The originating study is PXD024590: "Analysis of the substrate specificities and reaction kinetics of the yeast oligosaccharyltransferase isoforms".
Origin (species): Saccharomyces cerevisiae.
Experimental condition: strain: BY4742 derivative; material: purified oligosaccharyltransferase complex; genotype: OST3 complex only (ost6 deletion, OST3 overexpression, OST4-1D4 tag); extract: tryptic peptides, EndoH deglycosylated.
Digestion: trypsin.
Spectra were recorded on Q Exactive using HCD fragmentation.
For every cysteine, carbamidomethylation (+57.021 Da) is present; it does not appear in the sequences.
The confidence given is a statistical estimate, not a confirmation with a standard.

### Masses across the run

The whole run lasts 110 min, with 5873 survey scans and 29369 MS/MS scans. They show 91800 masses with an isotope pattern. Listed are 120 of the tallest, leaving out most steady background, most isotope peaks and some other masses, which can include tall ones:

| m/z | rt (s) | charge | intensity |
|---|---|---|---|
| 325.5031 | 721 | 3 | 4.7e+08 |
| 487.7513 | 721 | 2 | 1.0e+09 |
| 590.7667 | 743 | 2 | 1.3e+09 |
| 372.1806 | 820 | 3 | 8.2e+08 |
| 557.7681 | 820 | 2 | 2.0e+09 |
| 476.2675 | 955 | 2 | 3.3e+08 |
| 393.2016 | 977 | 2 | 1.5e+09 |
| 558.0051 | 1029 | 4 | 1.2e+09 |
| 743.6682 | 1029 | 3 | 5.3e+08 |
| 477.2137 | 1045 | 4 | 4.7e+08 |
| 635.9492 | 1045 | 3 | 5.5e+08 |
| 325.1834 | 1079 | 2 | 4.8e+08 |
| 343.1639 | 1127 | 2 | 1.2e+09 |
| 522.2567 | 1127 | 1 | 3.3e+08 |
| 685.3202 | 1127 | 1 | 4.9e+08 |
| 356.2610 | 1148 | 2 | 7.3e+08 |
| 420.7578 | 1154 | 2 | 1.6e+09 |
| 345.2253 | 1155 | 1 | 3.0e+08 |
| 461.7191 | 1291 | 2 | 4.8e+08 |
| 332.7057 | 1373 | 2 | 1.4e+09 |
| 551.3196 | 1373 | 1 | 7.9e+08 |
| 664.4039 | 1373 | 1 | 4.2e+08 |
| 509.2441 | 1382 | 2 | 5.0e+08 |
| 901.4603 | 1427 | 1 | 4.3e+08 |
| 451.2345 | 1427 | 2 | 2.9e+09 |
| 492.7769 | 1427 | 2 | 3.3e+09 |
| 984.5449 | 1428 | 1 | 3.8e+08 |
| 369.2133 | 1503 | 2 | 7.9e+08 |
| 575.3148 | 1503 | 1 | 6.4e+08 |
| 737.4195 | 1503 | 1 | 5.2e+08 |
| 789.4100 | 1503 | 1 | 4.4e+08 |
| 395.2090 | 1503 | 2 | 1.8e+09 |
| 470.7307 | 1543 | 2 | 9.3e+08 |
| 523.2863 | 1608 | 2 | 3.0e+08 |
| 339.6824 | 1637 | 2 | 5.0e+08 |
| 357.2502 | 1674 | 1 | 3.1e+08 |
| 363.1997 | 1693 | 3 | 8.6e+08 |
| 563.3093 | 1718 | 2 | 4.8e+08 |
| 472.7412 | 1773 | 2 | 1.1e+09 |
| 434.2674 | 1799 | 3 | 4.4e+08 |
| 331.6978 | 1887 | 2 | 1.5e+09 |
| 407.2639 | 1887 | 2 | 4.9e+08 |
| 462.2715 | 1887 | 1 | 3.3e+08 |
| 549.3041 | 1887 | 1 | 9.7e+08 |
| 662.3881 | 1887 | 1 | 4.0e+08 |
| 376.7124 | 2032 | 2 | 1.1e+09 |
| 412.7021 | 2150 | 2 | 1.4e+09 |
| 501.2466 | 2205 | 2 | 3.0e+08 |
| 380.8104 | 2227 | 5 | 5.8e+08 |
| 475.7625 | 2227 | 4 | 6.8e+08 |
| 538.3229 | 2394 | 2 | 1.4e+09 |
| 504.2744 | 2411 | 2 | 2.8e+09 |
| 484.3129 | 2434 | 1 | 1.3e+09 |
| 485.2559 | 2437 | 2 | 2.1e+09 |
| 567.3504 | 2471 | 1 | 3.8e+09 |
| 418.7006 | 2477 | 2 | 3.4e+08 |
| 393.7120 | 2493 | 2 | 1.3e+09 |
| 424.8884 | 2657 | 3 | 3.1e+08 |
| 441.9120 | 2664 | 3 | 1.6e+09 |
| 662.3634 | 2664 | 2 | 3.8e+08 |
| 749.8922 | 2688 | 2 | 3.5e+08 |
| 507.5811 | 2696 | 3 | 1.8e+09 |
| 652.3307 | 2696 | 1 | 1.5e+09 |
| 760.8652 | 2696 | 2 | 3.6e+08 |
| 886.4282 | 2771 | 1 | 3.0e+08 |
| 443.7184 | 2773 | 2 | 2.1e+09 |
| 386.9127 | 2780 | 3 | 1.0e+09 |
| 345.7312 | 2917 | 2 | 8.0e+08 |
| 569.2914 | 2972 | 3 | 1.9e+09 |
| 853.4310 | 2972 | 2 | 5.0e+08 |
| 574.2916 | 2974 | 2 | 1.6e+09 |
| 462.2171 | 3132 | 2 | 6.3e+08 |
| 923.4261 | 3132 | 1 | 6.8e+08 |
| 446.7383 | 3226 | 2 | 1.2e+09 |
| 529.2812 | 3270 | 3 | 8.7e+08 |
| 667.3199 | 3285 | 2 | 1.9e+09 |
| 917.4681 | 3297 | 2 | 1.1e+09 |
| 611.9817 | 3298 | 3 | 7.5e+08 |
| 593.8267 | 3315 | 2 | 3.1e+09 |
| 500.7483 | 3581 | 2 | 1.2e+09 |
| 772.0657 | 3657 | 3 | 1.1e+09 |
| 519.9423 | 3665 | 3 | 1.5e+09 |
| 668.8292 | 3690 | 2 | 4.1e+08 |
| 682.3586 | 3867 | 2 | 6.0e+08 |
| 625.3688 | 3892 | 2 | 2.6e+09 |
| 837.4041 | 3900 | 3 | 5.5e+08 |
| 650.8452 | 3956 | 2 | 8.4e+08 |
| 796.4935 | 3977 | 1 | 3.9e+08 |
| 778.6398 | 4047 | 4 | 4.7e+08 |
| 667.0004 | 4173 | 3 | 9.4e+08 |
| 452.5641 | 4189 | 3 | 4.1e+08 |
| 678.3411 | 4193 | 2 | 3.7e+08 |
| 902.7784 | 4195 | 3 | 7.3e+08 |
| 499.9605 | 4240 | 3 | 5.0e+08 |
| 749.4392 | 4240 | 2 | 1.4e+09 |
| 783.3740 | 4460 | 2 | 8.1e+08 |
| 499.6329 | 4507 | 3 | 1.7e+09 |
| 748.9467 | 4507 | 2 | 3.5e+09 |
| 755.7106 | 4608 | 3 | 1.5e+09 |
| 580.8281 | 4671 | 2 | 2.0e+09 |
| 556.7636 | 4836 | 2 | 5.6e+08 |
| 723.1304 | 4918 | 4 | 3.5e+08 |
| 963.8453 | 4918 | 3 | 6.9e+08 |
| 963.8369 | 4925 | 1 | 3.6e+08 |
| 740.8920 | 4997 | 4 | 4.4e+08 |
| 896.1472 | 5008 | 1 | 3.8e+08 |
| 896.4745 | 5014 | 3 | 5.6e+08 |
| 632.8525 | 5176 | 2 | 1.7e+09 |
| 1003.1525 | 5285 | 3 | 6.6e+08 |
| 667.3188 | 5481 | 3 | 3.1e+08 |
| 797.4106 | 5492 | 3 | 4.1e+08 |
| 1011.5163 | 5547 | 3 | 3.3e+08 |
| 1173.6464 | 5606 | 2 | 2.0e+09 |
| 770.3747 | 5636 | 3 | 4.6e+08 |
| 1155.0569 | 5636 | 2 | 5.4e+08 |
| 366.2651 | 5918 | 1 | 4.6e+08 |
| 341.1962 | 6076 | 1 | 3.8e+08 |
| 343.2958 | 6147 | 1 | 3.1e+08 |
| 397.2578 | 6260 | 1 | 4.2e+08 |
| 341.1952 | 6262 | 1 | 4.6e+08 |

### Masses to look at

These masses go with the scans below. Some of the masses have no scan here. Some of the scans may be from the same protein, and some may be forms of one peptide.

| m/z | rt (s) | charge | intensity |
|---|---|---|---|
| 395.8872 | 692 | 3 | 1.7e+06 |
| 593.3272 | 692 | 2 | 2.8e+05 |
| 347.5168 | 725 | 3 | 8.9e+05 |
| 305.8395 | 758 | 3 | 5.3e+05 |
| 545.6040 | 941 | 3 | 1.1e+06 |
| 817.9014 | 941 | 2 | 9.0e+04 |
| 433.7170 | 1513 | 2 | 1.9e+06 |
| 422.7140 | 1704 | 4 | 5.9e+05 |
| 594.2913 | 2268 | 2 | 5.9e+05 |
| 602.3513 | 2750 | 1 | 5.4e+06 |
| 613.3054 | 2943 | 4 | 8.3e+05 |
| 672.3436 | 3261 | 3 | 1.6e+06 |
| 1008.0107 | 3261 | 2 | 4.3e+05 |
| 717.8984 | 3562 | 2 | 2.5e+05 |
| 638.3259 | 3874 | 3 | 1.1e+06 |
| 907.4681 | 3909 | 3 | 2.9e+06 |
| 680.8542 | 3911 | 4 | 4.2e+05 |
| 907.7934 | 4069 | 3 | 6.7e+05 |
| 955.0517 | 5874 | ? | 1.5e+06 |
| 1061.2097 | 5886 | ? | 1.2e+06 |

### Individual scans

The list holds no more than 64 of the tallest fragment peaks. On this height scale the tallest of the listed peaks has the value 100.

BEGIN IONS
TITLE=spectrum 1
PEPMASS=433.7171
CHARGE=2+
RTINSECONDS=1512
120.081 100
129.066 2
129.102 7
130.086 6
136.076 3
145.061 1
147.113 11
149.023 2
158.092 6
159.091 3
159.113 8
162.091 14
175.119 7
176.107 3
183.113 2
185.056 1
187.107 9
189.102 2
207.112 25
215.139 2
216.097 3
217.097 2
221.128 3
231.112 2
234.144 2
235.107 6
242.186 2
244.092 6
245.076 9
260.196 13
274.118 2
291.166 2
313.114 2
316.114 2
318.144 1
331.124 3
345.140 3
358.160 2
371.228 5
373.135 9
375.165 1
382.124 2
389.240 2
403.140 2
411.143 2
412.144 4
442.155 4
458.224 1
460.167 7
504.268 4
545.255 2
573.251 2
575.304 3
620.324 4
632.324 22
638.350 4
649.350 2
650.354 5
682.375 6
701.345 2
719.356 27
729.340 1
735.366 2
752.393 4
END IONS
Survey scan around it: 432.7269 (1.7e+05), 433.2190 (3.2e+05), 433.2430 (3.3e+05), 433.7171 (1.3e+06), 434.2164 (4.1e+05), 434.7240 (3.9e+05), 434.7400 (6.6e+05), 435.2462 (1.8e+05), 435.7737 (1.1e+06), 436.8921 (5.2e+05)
Proposed peptides:
- FSGADEIK | confident
Source protein: S-adenosyl-L-methionine-dependent tRNA 4-demethylwyosine synthase (TYW1, Q08960)
Fragment annotation: F immonium at 120.081, int. GA at 129.066, y1-H2O at 129.102, y1-NH3 at 130.086, int. SG at 145.061, y1 at 147.113, a2 at 207.112, int. SGA at 216.097, b2-H2O at 217.097, b2 at 235.107, y2-H2O at 242.186, int. GAD at 244.092, int. DE at 245.076, y2 at 260.196, b3-H2O at 274.118, int. ADE at 316.114, int. SGAD at 331.124, int. DEI at 358.160, y3-H2O at 371.228, int. GADE at 373.135, y3 at 389.240, y4 at 504.268, y5 at 575.304, y6 at 632.324, y7-H2O at 701.345, y7 at 719.356

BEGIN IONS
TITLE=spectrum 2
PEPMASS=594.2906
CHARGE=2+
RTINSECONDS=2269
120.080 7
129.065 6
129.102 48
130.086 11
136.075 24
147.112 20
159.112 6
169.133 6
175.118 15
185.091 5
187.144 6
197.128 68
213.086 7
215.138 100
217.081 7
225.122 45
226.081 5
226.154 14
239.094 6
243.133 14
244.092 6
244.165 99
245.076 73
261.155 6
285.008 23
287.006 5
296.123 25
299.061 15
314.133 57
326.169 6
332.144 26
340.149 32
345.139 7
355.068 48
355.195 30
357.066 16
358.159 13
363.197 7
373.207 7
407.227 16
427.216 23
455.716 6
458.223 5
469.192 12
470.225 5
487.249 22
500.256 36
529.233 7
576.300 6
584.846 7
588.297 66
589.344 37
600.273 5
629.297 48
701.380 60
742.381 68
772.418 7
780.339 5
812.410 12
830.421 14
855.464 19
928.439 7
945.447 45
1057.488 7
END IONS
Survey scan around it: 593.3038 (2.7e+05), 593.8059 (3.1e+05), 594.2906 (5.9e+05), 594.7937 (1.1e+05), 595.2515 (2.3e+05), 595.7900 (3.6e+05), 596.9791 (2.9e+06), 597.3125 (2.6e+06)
Proposed peptides:
- ELDELTNEPK | fairly confident
Source protein: S-adenosyl-L-methionine-dependent tRNA 4-demethylwyosine synthase (TYW1, Q08960)
Fragment annotation: y1-H2O at 129.102, y1-NH3 at 130.086, y1 at 147.112, a2 at 215.138, int. DE-CO at 217.081, b2-H2O at 225.122, int. NE-H2O at 226.081, y2-H2O at 226.154, b2 at 243.133, int. NE at 244.092, y2 at 244.165, int. DE at 245.076, b3-H2O at 340.149, int. TNE at 345.139, y3-H2O at 355.195, b3 at 358.159, y3 at 373.207, int. ELTN at 458.223, b4-H2O at 469.192, y4-NH3 at 470.225, y4 at 487.249, y5 at 588.297, y6 at 701.380, y7-H2O at 812.410, y7 at 830.421, y8 at 945.447

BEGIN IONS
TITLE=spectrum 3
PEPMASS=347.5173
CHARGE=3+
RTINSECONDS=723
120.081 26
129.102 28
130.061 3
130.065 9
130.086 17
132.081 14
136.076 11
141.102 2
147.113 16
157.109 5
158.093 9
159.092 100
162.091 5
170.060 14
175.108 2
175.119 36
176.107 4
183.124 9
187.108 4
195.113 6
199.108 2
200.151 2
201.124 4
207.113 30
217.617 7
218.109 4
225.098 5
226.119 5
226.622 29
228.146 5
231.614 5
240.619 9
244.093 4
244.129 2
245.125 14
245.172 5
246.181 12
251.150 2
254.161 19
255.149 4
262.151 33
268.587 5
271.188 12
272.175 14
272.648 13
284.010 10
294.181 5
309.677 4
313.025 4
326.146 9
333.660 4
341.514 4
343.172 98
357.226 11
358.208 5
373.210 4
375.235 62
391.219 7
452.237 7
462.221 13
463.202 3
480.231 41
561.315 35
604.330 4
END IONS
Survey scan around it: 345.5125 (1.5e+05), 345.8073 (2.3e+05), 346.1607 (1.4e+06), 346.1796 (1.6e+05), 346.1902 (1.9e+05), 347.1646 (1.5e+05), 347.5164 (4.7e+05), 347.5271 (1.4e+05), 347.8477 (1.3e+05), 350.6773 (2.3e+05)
Proposed peptides:
- RADHWISR | confident
Source protein: S-adenosyl-L-methionine-dependent tRNA 4-demethylwyosine synthase (TYW1, Q08960)
Fragment annotation: y1-H2O at 157.109, y1-NH3 at 158.093, W immonium at 159.092, y1 at 175.119, a2 at 200.151, int. IS at 201.124, b2 at 228.146, b4-H2O^2 at 231.614, b4^2 at 240.619, y2-NH3 at 245.125, y2 at 262.151, y4-NH3^2 at 272.648, b3-NH3 at 326.146, b5^2 at 333.660, precursor-H2O^3 at 341.514, b3 at 343.172, y3-H2O at 357.226, y3-NH3 at 358.208, y3 at 375.235, a4 at 452.237, b4-H2O at 462.221, b4-NH3 at 463.202, b4 at 480.231, y4 at 561.315

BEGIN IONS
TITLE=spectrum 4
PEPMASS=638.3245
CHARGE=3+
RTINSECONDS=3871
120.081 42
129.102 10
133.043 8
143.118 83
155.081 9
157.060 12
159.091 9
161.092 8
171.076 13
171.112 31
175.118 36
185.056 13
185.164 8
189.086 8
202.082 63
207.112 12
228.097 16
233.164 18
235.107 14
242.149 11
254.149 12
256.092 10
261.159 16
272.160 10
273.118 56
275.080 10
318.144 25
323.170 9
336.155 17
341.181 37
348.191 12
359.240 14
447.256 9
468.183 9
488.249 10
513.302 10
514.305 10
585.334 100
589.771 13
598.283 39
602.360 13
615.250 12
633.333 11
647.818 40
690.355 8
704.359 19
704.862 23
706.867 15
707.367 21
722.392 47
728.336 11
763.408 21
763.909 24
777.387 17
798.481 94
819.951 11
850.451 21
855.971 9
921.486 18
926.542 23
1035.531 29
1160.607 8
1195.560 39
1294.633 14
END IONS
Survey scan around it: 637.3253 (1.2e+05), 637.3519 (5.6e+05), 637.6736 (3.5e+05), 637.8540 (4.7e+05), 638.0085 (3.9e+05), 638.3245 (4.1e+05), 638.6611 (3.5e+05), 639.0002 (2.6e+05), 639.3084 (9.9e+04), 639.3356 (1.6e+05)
Proposed peptides:
- GITSFLVCNAQHPEALR | fairly confident
Source protein: S-adenosyl-L-methionine-dependent tRNA 4-demethylwyosine synthase (TYW1, Q08960)
Fragment annotation: F immonium at 120.081, C(cam) immonium at 133.043, a2 at 143.118, int. TS-CO at 161.092, int. TS-H2O at 171.076, b2 at 171.112, y1 at 175.118, int. TS at 189.086, int. SF-CO at 207.112, int. FL-CO at 233.164, int. SF at 235.107, b3-H2O at 254.149, int. FL at 261.159, b3 at 272.160, int. CN at 275.080, int. TSF-H2O at 318.144, int. TSF at 336.155, b4-H2O at 341.181, int. SFL at 348.191, y3 at 359.240, int. SFLV at 447.256, b5-H2O at 488.249, y5 at 585.334, y10-NH3^2 at 589.771, y10^2 at 598.283, y11^2 at 647.818, y12^2 at 704.359, y12^2 iso1 at 704.862, y6 at 722.392, y7 at 850.451, y8 at 921.486, y9 at 1035.531, y10 at 1195.560, y11 at 1294.633

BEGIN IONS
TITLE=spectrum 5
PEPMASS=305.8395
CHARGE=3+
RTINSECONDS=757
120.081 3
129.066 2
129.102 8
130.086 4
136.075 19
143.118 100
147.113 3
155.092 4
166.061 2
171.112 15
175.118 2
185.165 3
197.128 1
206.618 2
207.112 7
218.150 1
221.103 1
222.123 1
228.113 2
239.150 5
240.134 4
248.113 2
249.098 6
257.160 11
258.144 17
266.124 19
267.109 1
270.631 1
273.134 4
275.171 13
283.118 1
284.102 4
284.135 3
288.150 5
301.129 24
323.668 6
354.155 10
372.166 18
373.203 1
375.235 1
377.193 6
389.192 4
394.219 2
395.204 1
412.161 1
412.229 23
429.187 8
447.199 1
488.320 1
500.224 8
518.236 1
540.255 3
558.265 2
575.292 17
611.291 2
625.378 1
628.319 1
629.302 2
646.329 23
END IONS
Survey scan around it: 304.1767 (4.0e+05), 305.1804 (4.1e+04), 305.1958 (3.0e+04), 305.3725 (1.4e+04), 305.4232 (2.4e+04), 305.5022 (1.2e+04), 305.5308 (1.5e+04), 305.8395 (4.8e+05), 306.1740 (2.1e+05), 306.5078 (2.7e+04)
Proposed peptides:
- GLVAYHQK | confident
Source protein: Small ribosomal subunit protein uS9A (RPS16A, P0CX51)
Fragment annotation: y1-H2O at 129.102, y1-NH3 at 130.086, Y immonium at 136.075, a2 at 143.118, y1 at 147.113, b2 at 171.112, y3^2 at 206.618, y2-H2O at 257.160, y2-NH3 at 258.144, int. HQ at 266.124, int. YH-CO at 273.134, y2 at 275.171, y4^2 at 288.150, int. YH at 301.129, y5^2 at 323.668, int. AYH at 372.166, y6^2 at 373.203, y3-H2O at 394.219, y3-NH3 at 395.204, y3 at 412.229, int. YHQ at 429.187, int. AYHQ at 500.224, y4-NH3 at 558.265, y4 at 575.292, y5-NH3 at 629.302, y5 at 646.329

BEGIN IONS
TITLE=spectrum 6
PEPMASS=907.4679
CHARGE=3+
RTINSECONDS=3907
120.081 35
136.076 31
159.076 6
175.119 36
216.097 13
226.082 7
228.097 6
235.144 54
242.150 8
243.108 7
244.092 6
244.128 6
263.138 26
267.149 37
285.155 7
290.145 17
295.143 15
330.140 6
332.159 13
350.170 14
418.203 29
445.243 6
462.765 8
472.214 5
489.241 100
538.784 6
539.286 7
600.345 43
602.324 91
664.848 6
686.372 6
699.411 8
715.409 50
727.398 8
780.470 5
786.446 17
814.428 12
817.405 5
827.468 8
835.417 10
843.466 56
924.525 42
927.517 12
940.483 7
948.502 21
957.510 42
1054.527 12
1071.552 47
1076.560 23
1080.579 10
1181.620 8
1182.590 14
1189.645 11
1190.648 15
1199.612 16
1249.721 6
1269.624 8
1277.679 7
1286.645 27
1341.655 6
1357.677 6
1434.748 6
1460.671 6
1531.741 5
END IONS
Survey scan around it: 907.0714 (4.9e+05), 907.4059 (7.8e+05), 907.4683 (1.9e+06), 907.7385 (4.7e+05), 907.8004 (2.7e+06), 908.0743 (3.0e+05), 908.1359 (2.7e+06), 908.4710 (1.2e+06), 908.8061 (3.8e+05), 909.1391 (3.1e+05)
Proposed peptides:
- VYSIDKELQLSSASQNNGAIIAQDR | confident
Source protein: Endoplasmic reticulum transmembrane protein 3 (YET3, Q07451)
Fragment annotation: Y immonium at 136.076, int. SA at 159.076, y1 at 175.119, int. SQ at 216.097, a2 at 235.144, int. LQ at 242.150, int. QN at 243.108, int. QD at 244.092, int. DK at 244.128, b2 at 263.138, y2 at 290.145, int. SQN at 330.140, b3-H2O at 332.159, b3 at 350.170, y3 at 418.203, b4-H2O at 445.243, y4-NH3 at 472.214, y4 at 489.241, b9^2 at 538.784, b9^2 iso1 at 539.286, y5 at 602.324, y6 at 715.409, y7 at 786.446, b7-H2O at 817.405, b7 at 835.417, y8 at 843.466, y9-NH3 at 940.483, b8 at 948.502, y9 at 957.510, y10-NH3 at 1054.527, y10 at 1071.552, b9 at 1076.560, y11-NH3 at 1182.590, b10 at 1189.645, b10 iso1 at 1190.648, y11 at 1199.612, y12-NH3 at 1269.624, y12 at 1286.645, y13 at 1357.677, b13 at 1434.748, y15 at 1531.741

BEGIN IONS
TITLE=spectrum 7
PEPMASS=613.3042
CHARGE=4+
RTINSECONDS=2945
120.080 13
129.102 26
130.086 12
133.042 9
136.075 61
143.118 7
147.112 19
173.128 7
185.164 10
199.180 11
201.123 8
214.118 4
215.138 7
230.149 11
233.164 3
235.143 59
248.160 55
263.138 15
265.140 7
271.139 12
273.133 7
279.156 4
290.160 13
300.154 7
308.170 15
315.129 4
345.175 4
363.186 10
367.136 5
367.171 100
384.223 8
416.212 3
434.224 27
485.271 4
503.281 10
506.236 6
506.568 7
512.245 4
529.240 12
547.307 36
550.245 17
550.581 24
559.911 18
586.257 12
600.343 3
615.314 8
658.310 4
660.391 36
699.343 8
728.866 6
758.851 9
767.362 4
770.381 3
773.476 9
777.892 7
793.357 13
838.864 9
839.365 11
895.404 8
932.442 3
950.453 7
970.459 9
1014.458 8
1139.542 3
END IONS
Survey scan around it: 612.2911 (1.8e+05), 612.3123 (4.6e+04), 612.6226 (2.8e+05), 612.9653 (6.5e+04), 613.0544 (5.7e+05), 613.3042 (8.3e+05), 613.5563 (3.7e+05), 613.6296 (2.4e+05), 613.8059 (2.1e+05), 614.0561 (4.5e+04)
Proposed peptides:
- GLHYDLAAEHAHSNCLLIADTK via the M+1 peak | confident
Source protein: S-adenosyl-L-methionine-dependent tRNA 4-demethylwyosine synthase (TYW1, Q08960)
Fragment annotation: y1-H2O at 129.102, y1-NH3 at 130.086, C(cam) immonium at 133.042, Y immonium at 136.075, a2 at 143.118, y1 at 147.112, y2-H2O at 230.149, y2 at 248.160, b3-H2O at 290.160, int. DLA at 300.154, b3 at 308.170, y3-H2O at 345.175, y3 at 363.186, y4-H2O at 416.212, y4 at 434.224, b14^3 at 506.236, b14^3 iso1 at 506.568, int. LHYD at 529.240, y5 at 547.307, b5 at 586.257, b12^2 at 658.310, y6 at 660.391, b6 at 699.343, b14^2 at 758.851, b7 at 770.381, y7 at 773.476, b15^2 at 838.864, b15^2 iso1 at 839.365, b16^2 at 895.404, b9 at 970.459

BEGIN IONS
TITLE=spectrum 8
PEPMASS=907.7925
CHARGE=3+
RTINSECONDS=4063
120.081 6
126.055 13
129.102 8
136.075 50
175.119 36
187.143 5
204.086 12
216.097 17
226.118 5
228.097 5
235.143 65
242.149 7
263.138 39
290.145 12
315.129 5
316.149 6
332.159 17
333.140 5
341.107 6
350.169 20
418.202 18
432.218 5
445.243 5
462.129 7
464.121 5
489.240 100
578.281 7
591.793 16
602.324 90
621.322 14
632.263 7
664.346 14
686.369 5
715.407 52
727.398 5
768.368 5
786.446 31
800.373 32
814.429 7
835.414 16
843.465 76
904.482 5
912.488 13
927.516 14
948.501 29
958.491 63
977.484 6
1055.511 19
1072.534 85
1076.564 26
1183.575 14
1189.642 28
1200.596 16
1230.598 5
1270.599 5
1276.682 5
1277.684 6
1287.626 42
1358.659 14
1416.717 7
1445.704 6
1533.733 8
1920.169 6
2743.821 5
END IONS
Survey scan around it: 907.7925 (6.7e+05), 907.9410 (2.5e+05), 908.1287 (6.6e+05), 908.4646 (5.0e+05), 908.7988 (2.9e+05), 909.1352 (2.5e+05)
Compared with scan 6, this peptide measures about 0.97 Da heavier. Recurring here: that scan's y1, y2, y3, y4, y5, y6, y7 and y8. Moved by the same mass: scan 6's y9 to 958.491, y10 to 1072.534, y11 to 1200.596, y12 to 1287.626, y13 to 1358.659.
Proposed peptides:
- VYSIDKELQLSSASQNN[Deamidated]GAIIAQDR | confident
Source protein: Endoplasmic reticulum transmembrane protein 3 (YET3, Q07451)
Fragment annotation: Y immonium at 136.075, y1 at 175.119, int. SQ at 216.097, a2 at 235.143, int. LQ at 242.149, b2 at 263.138, y2 at 290.145, int. AQD at 315.129, int. SID at 316.149, b3-H2O at 332.159, int. SSAS at 333.140, b3 at 350.169, y3 at 418.202, b4-H2O at 445.243, y4 at 489.240, b5 at 578.281, y11-H2O^2 at 591.793, y5 at 602.324, y6 at 715.407, y7 at 786.446, b7 at 835.414, y8 at 843.465, b8 at 948.501, y9 at 958.491, y10-NH3 at 1055.511, y10 at 1072.534, b9 at 1076.564, y11-NH3 at 1183.575, b10 at 1189.642, y11 at 1200.596, y12-NH3 at 1270.599, b11 at 1276.682, b11 iso1 at 1277.684, y12 at 1287.626, y13 at 1358.659, y14 at 1445.704

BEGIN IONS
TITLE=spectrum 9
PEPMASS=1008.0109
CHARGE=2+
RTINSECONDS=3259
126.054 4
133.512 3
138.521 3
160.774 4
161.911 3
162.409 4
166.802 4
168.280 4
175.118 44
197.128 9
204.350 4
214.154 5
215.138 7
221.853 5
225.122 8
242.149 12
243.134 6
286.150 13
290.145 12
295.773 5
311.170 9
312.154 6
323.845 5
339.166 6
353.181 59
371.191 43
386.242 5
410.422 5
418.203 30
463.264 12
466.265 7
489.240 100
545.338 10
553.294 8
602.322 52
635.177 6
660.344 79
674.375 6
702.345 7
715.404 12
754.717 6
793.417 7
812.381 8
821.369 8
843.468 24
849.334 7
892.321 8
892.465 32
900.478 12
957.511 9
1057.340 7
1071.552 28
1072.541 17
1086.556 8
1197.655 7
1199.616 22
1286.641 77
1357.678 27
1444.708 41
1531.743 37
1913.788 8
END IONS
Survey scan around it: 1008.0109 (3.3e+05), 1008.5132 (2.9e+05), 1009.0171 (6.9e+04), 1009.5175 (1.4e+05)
Against scan 6, the neutral mass is about 705.37 Da lighter. Shared peaks include scan 6's y6, y8, y9, y10, y11, y12, y13 and y15. Shifted by that mass: that scan's b8 to 243.134 (b2 here), b9 to 371.191 (b3 here).
Proposed peptides:
- ELQLSSASQNNGAIIAQDR | confident
Source protein: Endoplasmic reticulum transmembrane protein 3 (YET3, Q07451)
Fragment annotation: y1 at 175.118, int. LQ-CO at 214.154, a2 at 215.138, b2-H2O at 225.122, int. LQ at 242.149, b2 at 243.134, y2 at 290.145, b3-H2O at 353.181, b3 at 371.191, y3 at 418.203, b4-H2O at 466.265, y4 at 489.240, b5-H2O at 553.294, y5 at 602.322, y6 at 715.404, y8 at 843.468, y9 at 957.511, y10 at 1071.552, y11 at 1199.616, y12 at 1286.641, y13 at 1357.678, y14 at 1444.708, y15 at 1531.743

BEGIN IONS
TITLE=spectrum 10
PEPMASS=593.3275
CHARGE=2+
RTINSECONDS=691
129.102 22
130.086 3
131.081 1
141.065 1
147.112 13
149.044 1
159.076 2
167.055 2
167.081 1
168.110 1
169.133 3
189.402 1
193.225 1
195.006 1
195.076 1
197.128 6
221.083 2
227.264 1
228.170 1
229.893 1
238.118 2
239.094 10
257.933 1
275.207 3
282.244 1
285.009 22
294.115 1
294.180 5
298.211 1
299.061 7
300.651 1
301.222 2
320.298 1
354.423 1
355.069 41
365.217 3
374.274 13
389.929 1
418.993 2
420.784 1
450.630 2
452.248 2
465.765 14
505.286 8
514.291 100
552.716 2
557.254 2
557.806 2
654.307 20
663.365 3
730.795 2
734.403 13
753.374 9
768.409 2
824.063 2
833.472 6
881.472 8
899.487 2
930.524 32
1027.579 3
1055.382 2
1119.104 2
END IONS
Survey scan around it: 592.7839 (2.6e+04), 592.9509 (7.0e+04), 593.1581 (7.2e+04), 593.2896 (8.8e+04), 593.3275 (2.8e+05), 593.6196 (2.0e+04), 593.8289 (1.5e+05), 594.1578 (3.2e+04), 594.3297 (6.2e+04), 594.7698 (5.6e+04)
Proposed peptides:
- ASPPVASSDVKK | confident
Source protein: Endoplasmic reticulum transmembrane protein 3 (YET3, Q07451)
Fragment annotation: y1-H2O at 129.102, y1-NH3 at 130.086, a2 at 131.081, b2-H2O at 141.065, y1 at 147.112, b2 at 159.076, int. PV-CO at 169.133, int. PV at 197.128, int. VK at 228.170, b3-H2O at 238.118, y2 at 275.207, int. PPV at 294.180, int. PPVA at 365.217, y3 at 374.274, b5 at 452.248, y9^2 at 465.765, y10^2 at 514.291, int. PVASSD at 557.254, y11^2 at 557.806, y6 at 663.365, y7 at 734.403, y8 at 833.472, y9 at 930.524, y10 at 1027.579

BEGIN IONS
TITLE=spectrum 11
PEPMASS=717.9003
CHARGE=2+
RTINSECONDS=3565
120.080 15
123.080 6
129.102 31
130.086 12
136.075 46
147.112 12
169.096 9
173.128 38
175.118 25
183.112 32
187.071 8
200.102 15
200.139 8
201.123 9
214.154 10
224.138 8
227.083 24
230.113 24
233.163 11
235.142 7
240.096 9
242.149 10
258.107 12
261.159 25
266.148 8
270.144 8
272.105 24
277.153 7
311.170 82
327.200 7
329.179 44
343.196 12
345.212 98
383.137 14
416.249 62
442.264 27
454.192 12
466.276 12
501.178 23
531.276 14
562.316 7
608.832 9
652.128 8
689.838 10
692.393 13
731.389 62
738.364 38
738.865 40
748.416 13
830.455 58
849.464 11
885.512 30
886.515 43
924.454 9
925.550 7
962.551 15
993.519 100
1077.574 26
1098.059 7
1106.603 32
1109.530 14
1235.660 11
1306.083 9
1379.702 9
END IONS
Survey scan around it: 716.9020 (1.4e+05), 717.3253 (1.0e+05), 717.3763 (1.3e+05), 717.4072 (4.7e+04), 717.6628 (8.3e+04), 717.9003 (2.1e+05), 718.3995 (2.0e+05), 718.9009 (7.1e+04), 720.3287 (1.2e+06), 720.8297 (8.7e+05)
Proposed peptides:
- VTQLYVSIDAPTK | fairly confident
Source protein: S-adenosyl-L-methionine-dependent tRNA 4-demethylwyosine synthase (TYW1, Q08960)
Fragment annotation: y1-H2O at 129.102, y1-NH3 at 130.086, Y immonium at 136.075, y1 at 147.112, int. AP at 169.096, a2 at 173.128, b2-H2O at 183.112, int. DA at 187.071, b2 at 201.123, int. QL-CO at 214.154, int. TQ at 230.113, int. QL at 242.149, int. APT at 270.144, int. LY at 277.153, b3-H2O at 311.170, y3-H2O at 327.200, b3 at 329.179, int. TQL at 343.196, y3 at 345.212, y4 at 416.249, b4 at 442.264, y5 at 531.276, y11-H2O^2 at 608.832, y7 at 731.389, y8 at 830.455, y9 at 993.519, y10 at 1106.603

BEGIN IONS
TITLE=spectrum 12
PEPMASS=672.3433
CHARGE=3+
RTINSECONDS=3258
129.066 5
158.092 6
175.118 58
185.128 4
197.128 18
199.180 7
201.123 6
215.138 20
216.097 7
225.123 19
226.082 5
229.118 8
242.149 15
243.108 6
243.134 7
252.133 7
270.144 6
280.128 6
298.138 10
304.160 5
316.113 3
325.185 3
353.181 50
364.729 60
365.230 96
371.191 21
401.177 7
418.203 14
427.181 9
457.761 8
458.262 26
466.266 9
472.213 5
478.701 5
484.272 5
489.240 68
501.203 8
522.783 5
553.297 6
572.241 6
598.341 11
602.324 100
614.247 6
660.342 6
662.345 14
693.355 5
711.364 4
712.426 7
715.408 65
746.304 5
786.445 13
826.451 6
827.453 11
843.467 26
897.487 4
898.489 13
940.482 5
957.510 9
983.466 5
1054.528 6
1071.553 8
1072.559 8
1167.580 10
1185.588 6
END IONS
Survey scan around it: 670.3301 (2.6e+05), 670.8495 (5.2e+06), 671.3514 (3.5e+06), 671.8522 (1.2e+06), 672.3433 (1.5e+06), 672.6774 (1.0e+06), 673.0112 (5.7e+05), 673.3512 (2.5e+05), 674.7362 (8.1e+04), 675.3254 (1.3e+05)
Same neutral mass as scan 9, at another charge and at about the same time. Recurring here: scan 9's y1, y3, y4, y5, y6, y8, y9 and y10.
Proposed peptides:
- ELQLSSASQNNGAIIAQDR | confident
Source protein: Endoplasmic reticulum transmembrane protein 3 (YET3, Q07451)
Fragment annotation: int. GA at 129.066, y1-NH3 at 158.092, y1 at 175.118, int. AI at 185.128, int. LS at 201.123, a2 at 215.138, int. SQ at 216.097, b2-H2O at 225.123, int. LQ at 242.149, int. QN at 243.108, b2 at 243.134, b3-H2O at 353.181, b3 at 371.191, y3-NH3 at 401.177, y3 at 418.203, b4-H2O at 466.266, y4-NH3 at 472.213, b4 at 484.272, y4 at 489.240, b5-H2O at 553.297, y5 at 602.324, b7-H2O at 711.364, y6 at 715.408, y7 at 786.445, y8 at 843.467, y9-NH3 at 940.482, y9 at 957.510, y10-NH3 at 1054.528, y10 at 1071.553, y10 iso1 at 1072.559

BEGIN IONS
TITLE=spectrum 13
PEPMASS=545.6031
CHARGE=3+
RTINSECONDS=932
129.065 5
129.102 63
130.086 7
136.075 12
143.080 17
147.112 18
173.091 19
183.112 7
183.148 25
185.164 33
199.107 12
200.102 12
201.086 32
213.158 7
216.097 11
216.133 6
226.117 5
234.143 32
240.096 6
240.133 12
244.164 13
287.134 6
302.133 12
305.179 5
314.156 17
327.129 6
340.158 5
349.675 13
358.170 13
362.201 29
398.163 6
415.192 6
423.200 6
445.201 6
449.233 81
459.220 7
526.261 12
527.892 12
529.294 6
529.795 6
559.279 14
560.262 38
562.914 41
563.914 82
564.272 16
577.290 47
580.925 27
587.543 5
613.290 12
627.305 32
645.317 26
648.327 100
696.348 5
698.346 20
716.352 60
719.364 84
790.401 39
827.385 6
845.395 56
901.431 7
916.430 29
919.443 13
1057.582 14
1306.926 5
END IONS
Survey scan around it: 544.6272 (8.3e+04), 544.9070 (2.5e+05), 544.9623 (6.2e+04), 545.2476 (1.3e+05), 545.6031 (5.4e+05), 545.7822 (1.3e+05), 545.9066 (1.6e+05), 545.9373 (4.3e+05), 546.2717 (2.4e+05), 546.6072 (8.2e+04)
Proposed peptides:
- KNDSVTAEAAAQSGASK | confident
Source protein: Endoplasmic reticulum transmembrane protein 3 (YET3, Q07451)
Fragment annotation: int. GA at 129.065, y1-H2O at 129.102, y1-NH3 at 130.086, int. AA at 143.080, y1 at 147.112, y4-NH3^2 at 173.091, int. AQ at 200.102, int. AE at 201.086, int. QS at 216.097, y2-H2O at 216.133, b2-NH3 at 226.117, y2 at 234.143, int. AQS at 287.134, int. DSV at 302.133, y3 at 305.179, b6-H2O^2 at 314.156, b3-H2O at 340.158, b7-H2O^2 at 349.675, b3 at 358.170, y4 at 362.201, b8^2 at 423.200, b4 at 445.201, y5 at 449.233, b5-H2O at 526.261, y6-H2O at 559.279, y6-NH3 at 560.262, y6 at 577.290, b6-H2O at 627.305, b6 at 645.317, y7 at 648.327, b7-H2O at 698.346, b7 at 716.352, y8 at 719.364, y9 at 790.401, b8-H2O at 827.385, b8 at 845.395, y10-H2O at 901.431, b9 at 916.430, y10 at 919.443

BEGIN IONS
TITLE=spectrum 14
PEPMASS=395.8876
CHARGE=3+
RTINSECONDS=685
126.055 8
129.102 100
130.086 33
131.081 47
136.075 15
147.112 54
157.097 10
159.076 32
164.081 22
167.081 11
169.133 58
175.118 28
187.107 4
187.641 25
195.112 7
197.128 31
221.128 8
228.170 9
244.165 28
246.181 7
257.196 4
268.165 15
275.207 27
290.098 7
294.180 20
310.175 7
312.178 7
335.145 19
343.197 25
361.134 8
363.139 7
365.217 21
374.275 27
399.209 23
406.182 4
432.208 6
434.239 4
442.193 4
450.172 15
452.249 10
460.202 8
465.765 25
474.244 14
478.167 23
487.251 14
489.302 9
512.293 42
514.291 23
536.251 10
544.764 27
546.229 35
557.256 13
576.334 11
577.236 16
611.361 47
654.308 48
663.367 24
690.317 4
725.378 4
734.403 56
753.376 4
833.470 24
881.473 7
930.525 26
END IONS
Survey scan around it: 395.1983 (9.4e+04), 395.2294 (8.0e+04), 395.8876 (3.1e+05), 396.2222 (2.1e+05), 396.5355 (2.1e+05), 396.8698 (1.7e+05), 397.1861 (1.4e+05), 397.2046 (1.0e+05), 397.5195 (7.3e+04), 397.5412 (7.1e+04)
The same neutral mass as scan 10, in a different charge state and at about the same time. Recurring here: that scan's y2, y3, y6, y7, y8, y9, y9^2 and y10^2.
Proposed peptides:
- ASPPVASSDVKK | confident
Source protein: Endoplasmic reticulum transmembrane protein 3 (YET3, Q07451)
Fragment annotation: y1-H2O at 129.102, y1-NH3 at 130.086, a2 at 131.081, y1 at 147.112, b2 at 159.076, y3^2 at 187.641, y2-H2O at 257.196, int. PVA at 268.165, y2 at 275.207, int. SSD at 290.098, int. PPV at 294.180, y10^3 at 343.197, int. ASSD at 361.134, int. PPVA at 365.217, y3 at 374.275, b5-H2O at 434.239, b5 at 452.249, y9^2 at 465.765, y4 at 489.302, y10^2 at 514.291, int. PVASSD at 557.256, y5 at 576.334, y6 at 663.367, y7 at 734.403, y8 at 833.470, y9 at 930.525

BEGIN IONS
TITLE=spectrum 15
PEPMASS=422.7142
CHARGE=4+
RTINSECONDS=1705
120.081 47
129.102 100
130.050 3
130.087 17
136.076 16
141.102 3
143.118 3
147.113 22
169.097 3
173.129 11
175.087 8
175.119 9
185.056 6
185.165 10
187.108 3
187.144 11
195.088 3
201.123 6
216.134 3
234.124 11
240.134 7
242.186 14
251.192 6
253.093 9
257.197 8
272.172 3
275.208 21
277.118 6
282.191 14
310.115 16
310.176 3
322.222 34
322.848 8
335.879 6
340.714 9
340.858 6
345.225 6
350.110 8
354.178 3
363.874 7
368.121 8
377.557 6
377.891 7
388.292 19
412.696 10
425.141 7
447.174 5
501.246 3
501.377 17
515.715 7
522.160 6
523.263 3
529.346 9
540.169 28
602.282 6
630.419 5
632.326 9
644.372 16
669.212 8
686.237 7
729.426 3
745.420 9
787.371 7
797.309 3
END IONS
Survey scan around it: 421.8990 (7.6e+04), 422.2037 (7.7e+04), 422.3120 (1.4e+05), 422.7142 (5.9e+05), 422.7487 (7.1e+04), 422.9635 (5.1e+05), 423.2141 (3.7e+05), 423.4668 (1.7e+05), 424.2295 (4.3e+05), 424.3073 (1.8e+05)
Proposed peptides:
- DDHGDEKNFELLKK | confident
Source protein: Endoplasmic reticulum transmembrane protein 3 (YET3, Q07451)
Fragment annotation: F immonium at 120.081, y1-H2O at 129.102, y1-NH3 at 130.087, y1 at 147.113, y4^2 at 251.192, y2-H2O at 257.197, y2 at 275.208, int. DHG at 310.115, b3-H2O at 350.110, b3 at 368.121, y3 at 388.292, b4 at 425.141, b8-H2O^2 at 447.174, y4 at 501.377, b5-H2O at 522.160, b5 at 540.169, y5 at 630.419, b6 at 669.212, b7 at 797.309

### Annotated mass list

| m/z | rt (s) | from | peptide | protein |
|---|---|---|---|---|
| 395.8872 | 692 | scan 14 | ASPPVASSDVKK | YET3 |
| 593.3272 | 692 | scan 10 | ASPPVASSDVKK | YET3 |
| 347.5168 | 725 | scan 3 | RADHWISR | TYW1 |
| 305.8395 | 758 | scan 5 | GLVAYHQK | RPS16A |
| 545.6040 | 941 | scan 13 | KNDSVTAEAAAQSGASK | YET3 |
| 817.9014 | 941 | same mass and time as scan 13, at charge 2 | KNDSVTAEAAAQSGASK | YET3 |
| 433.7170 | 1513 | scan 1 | FSGADEIK | TYW1 |
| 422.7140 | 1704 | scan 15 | DDHGDEKNFELLKK | YET3 |
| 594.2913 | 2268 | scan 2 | ELDELTNEPK | TYW1 |
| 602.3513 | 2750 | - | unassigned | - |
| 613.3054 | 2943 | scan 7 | GLHYDLAAEHAHSNCLLIADTK via the M+1 peak | TYW1 |
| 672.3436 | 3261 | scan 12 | ELQLSSASQNNGAIIAQDR | YET3 |
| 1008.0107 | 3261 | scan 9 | ELQLSSASQNNGAIIAQDR | YET3 |
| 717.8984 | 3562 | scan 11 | VTQLYVSIDAPTK | TYW1 |
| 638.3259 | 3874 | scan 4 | GITSFLVCNAQHPEALR | TYW1 |
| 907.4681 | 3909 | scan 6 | VYSIDKELQLSSASQNNGAIIAQDR | YET3 |
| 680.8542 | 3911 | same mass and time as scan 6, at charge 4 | VYSIDKELQLSSASQNNGAIIAQDR | YET3 |
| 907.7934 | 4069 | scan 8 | VYSIDKELQLSSASQNN[Deamidated]GAIIAQDR | YET3 |
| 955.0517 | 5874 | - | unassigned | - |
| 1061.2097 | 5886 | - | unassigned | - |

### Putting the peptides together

- Scans 1, 2, 3, 4, 7 and 11: 6 peptides of S-adenosyl-L-methionine-dependent tRNA 4-demethylwyosine synthase (TYW1, Q08960). These scans cover residues 229-238, 323-330, 407-414, 568-584, 589-601 and 709-730 of its 810 residues.
- Scans 6, 8, 9, 10, 12, 13, 14 and 15: 5 peptides of Endoplasmic reticulum transmembrane protein 3 (YET3, Q07451). These scans cover residues 69-93 and 139-180 of its 203 residues.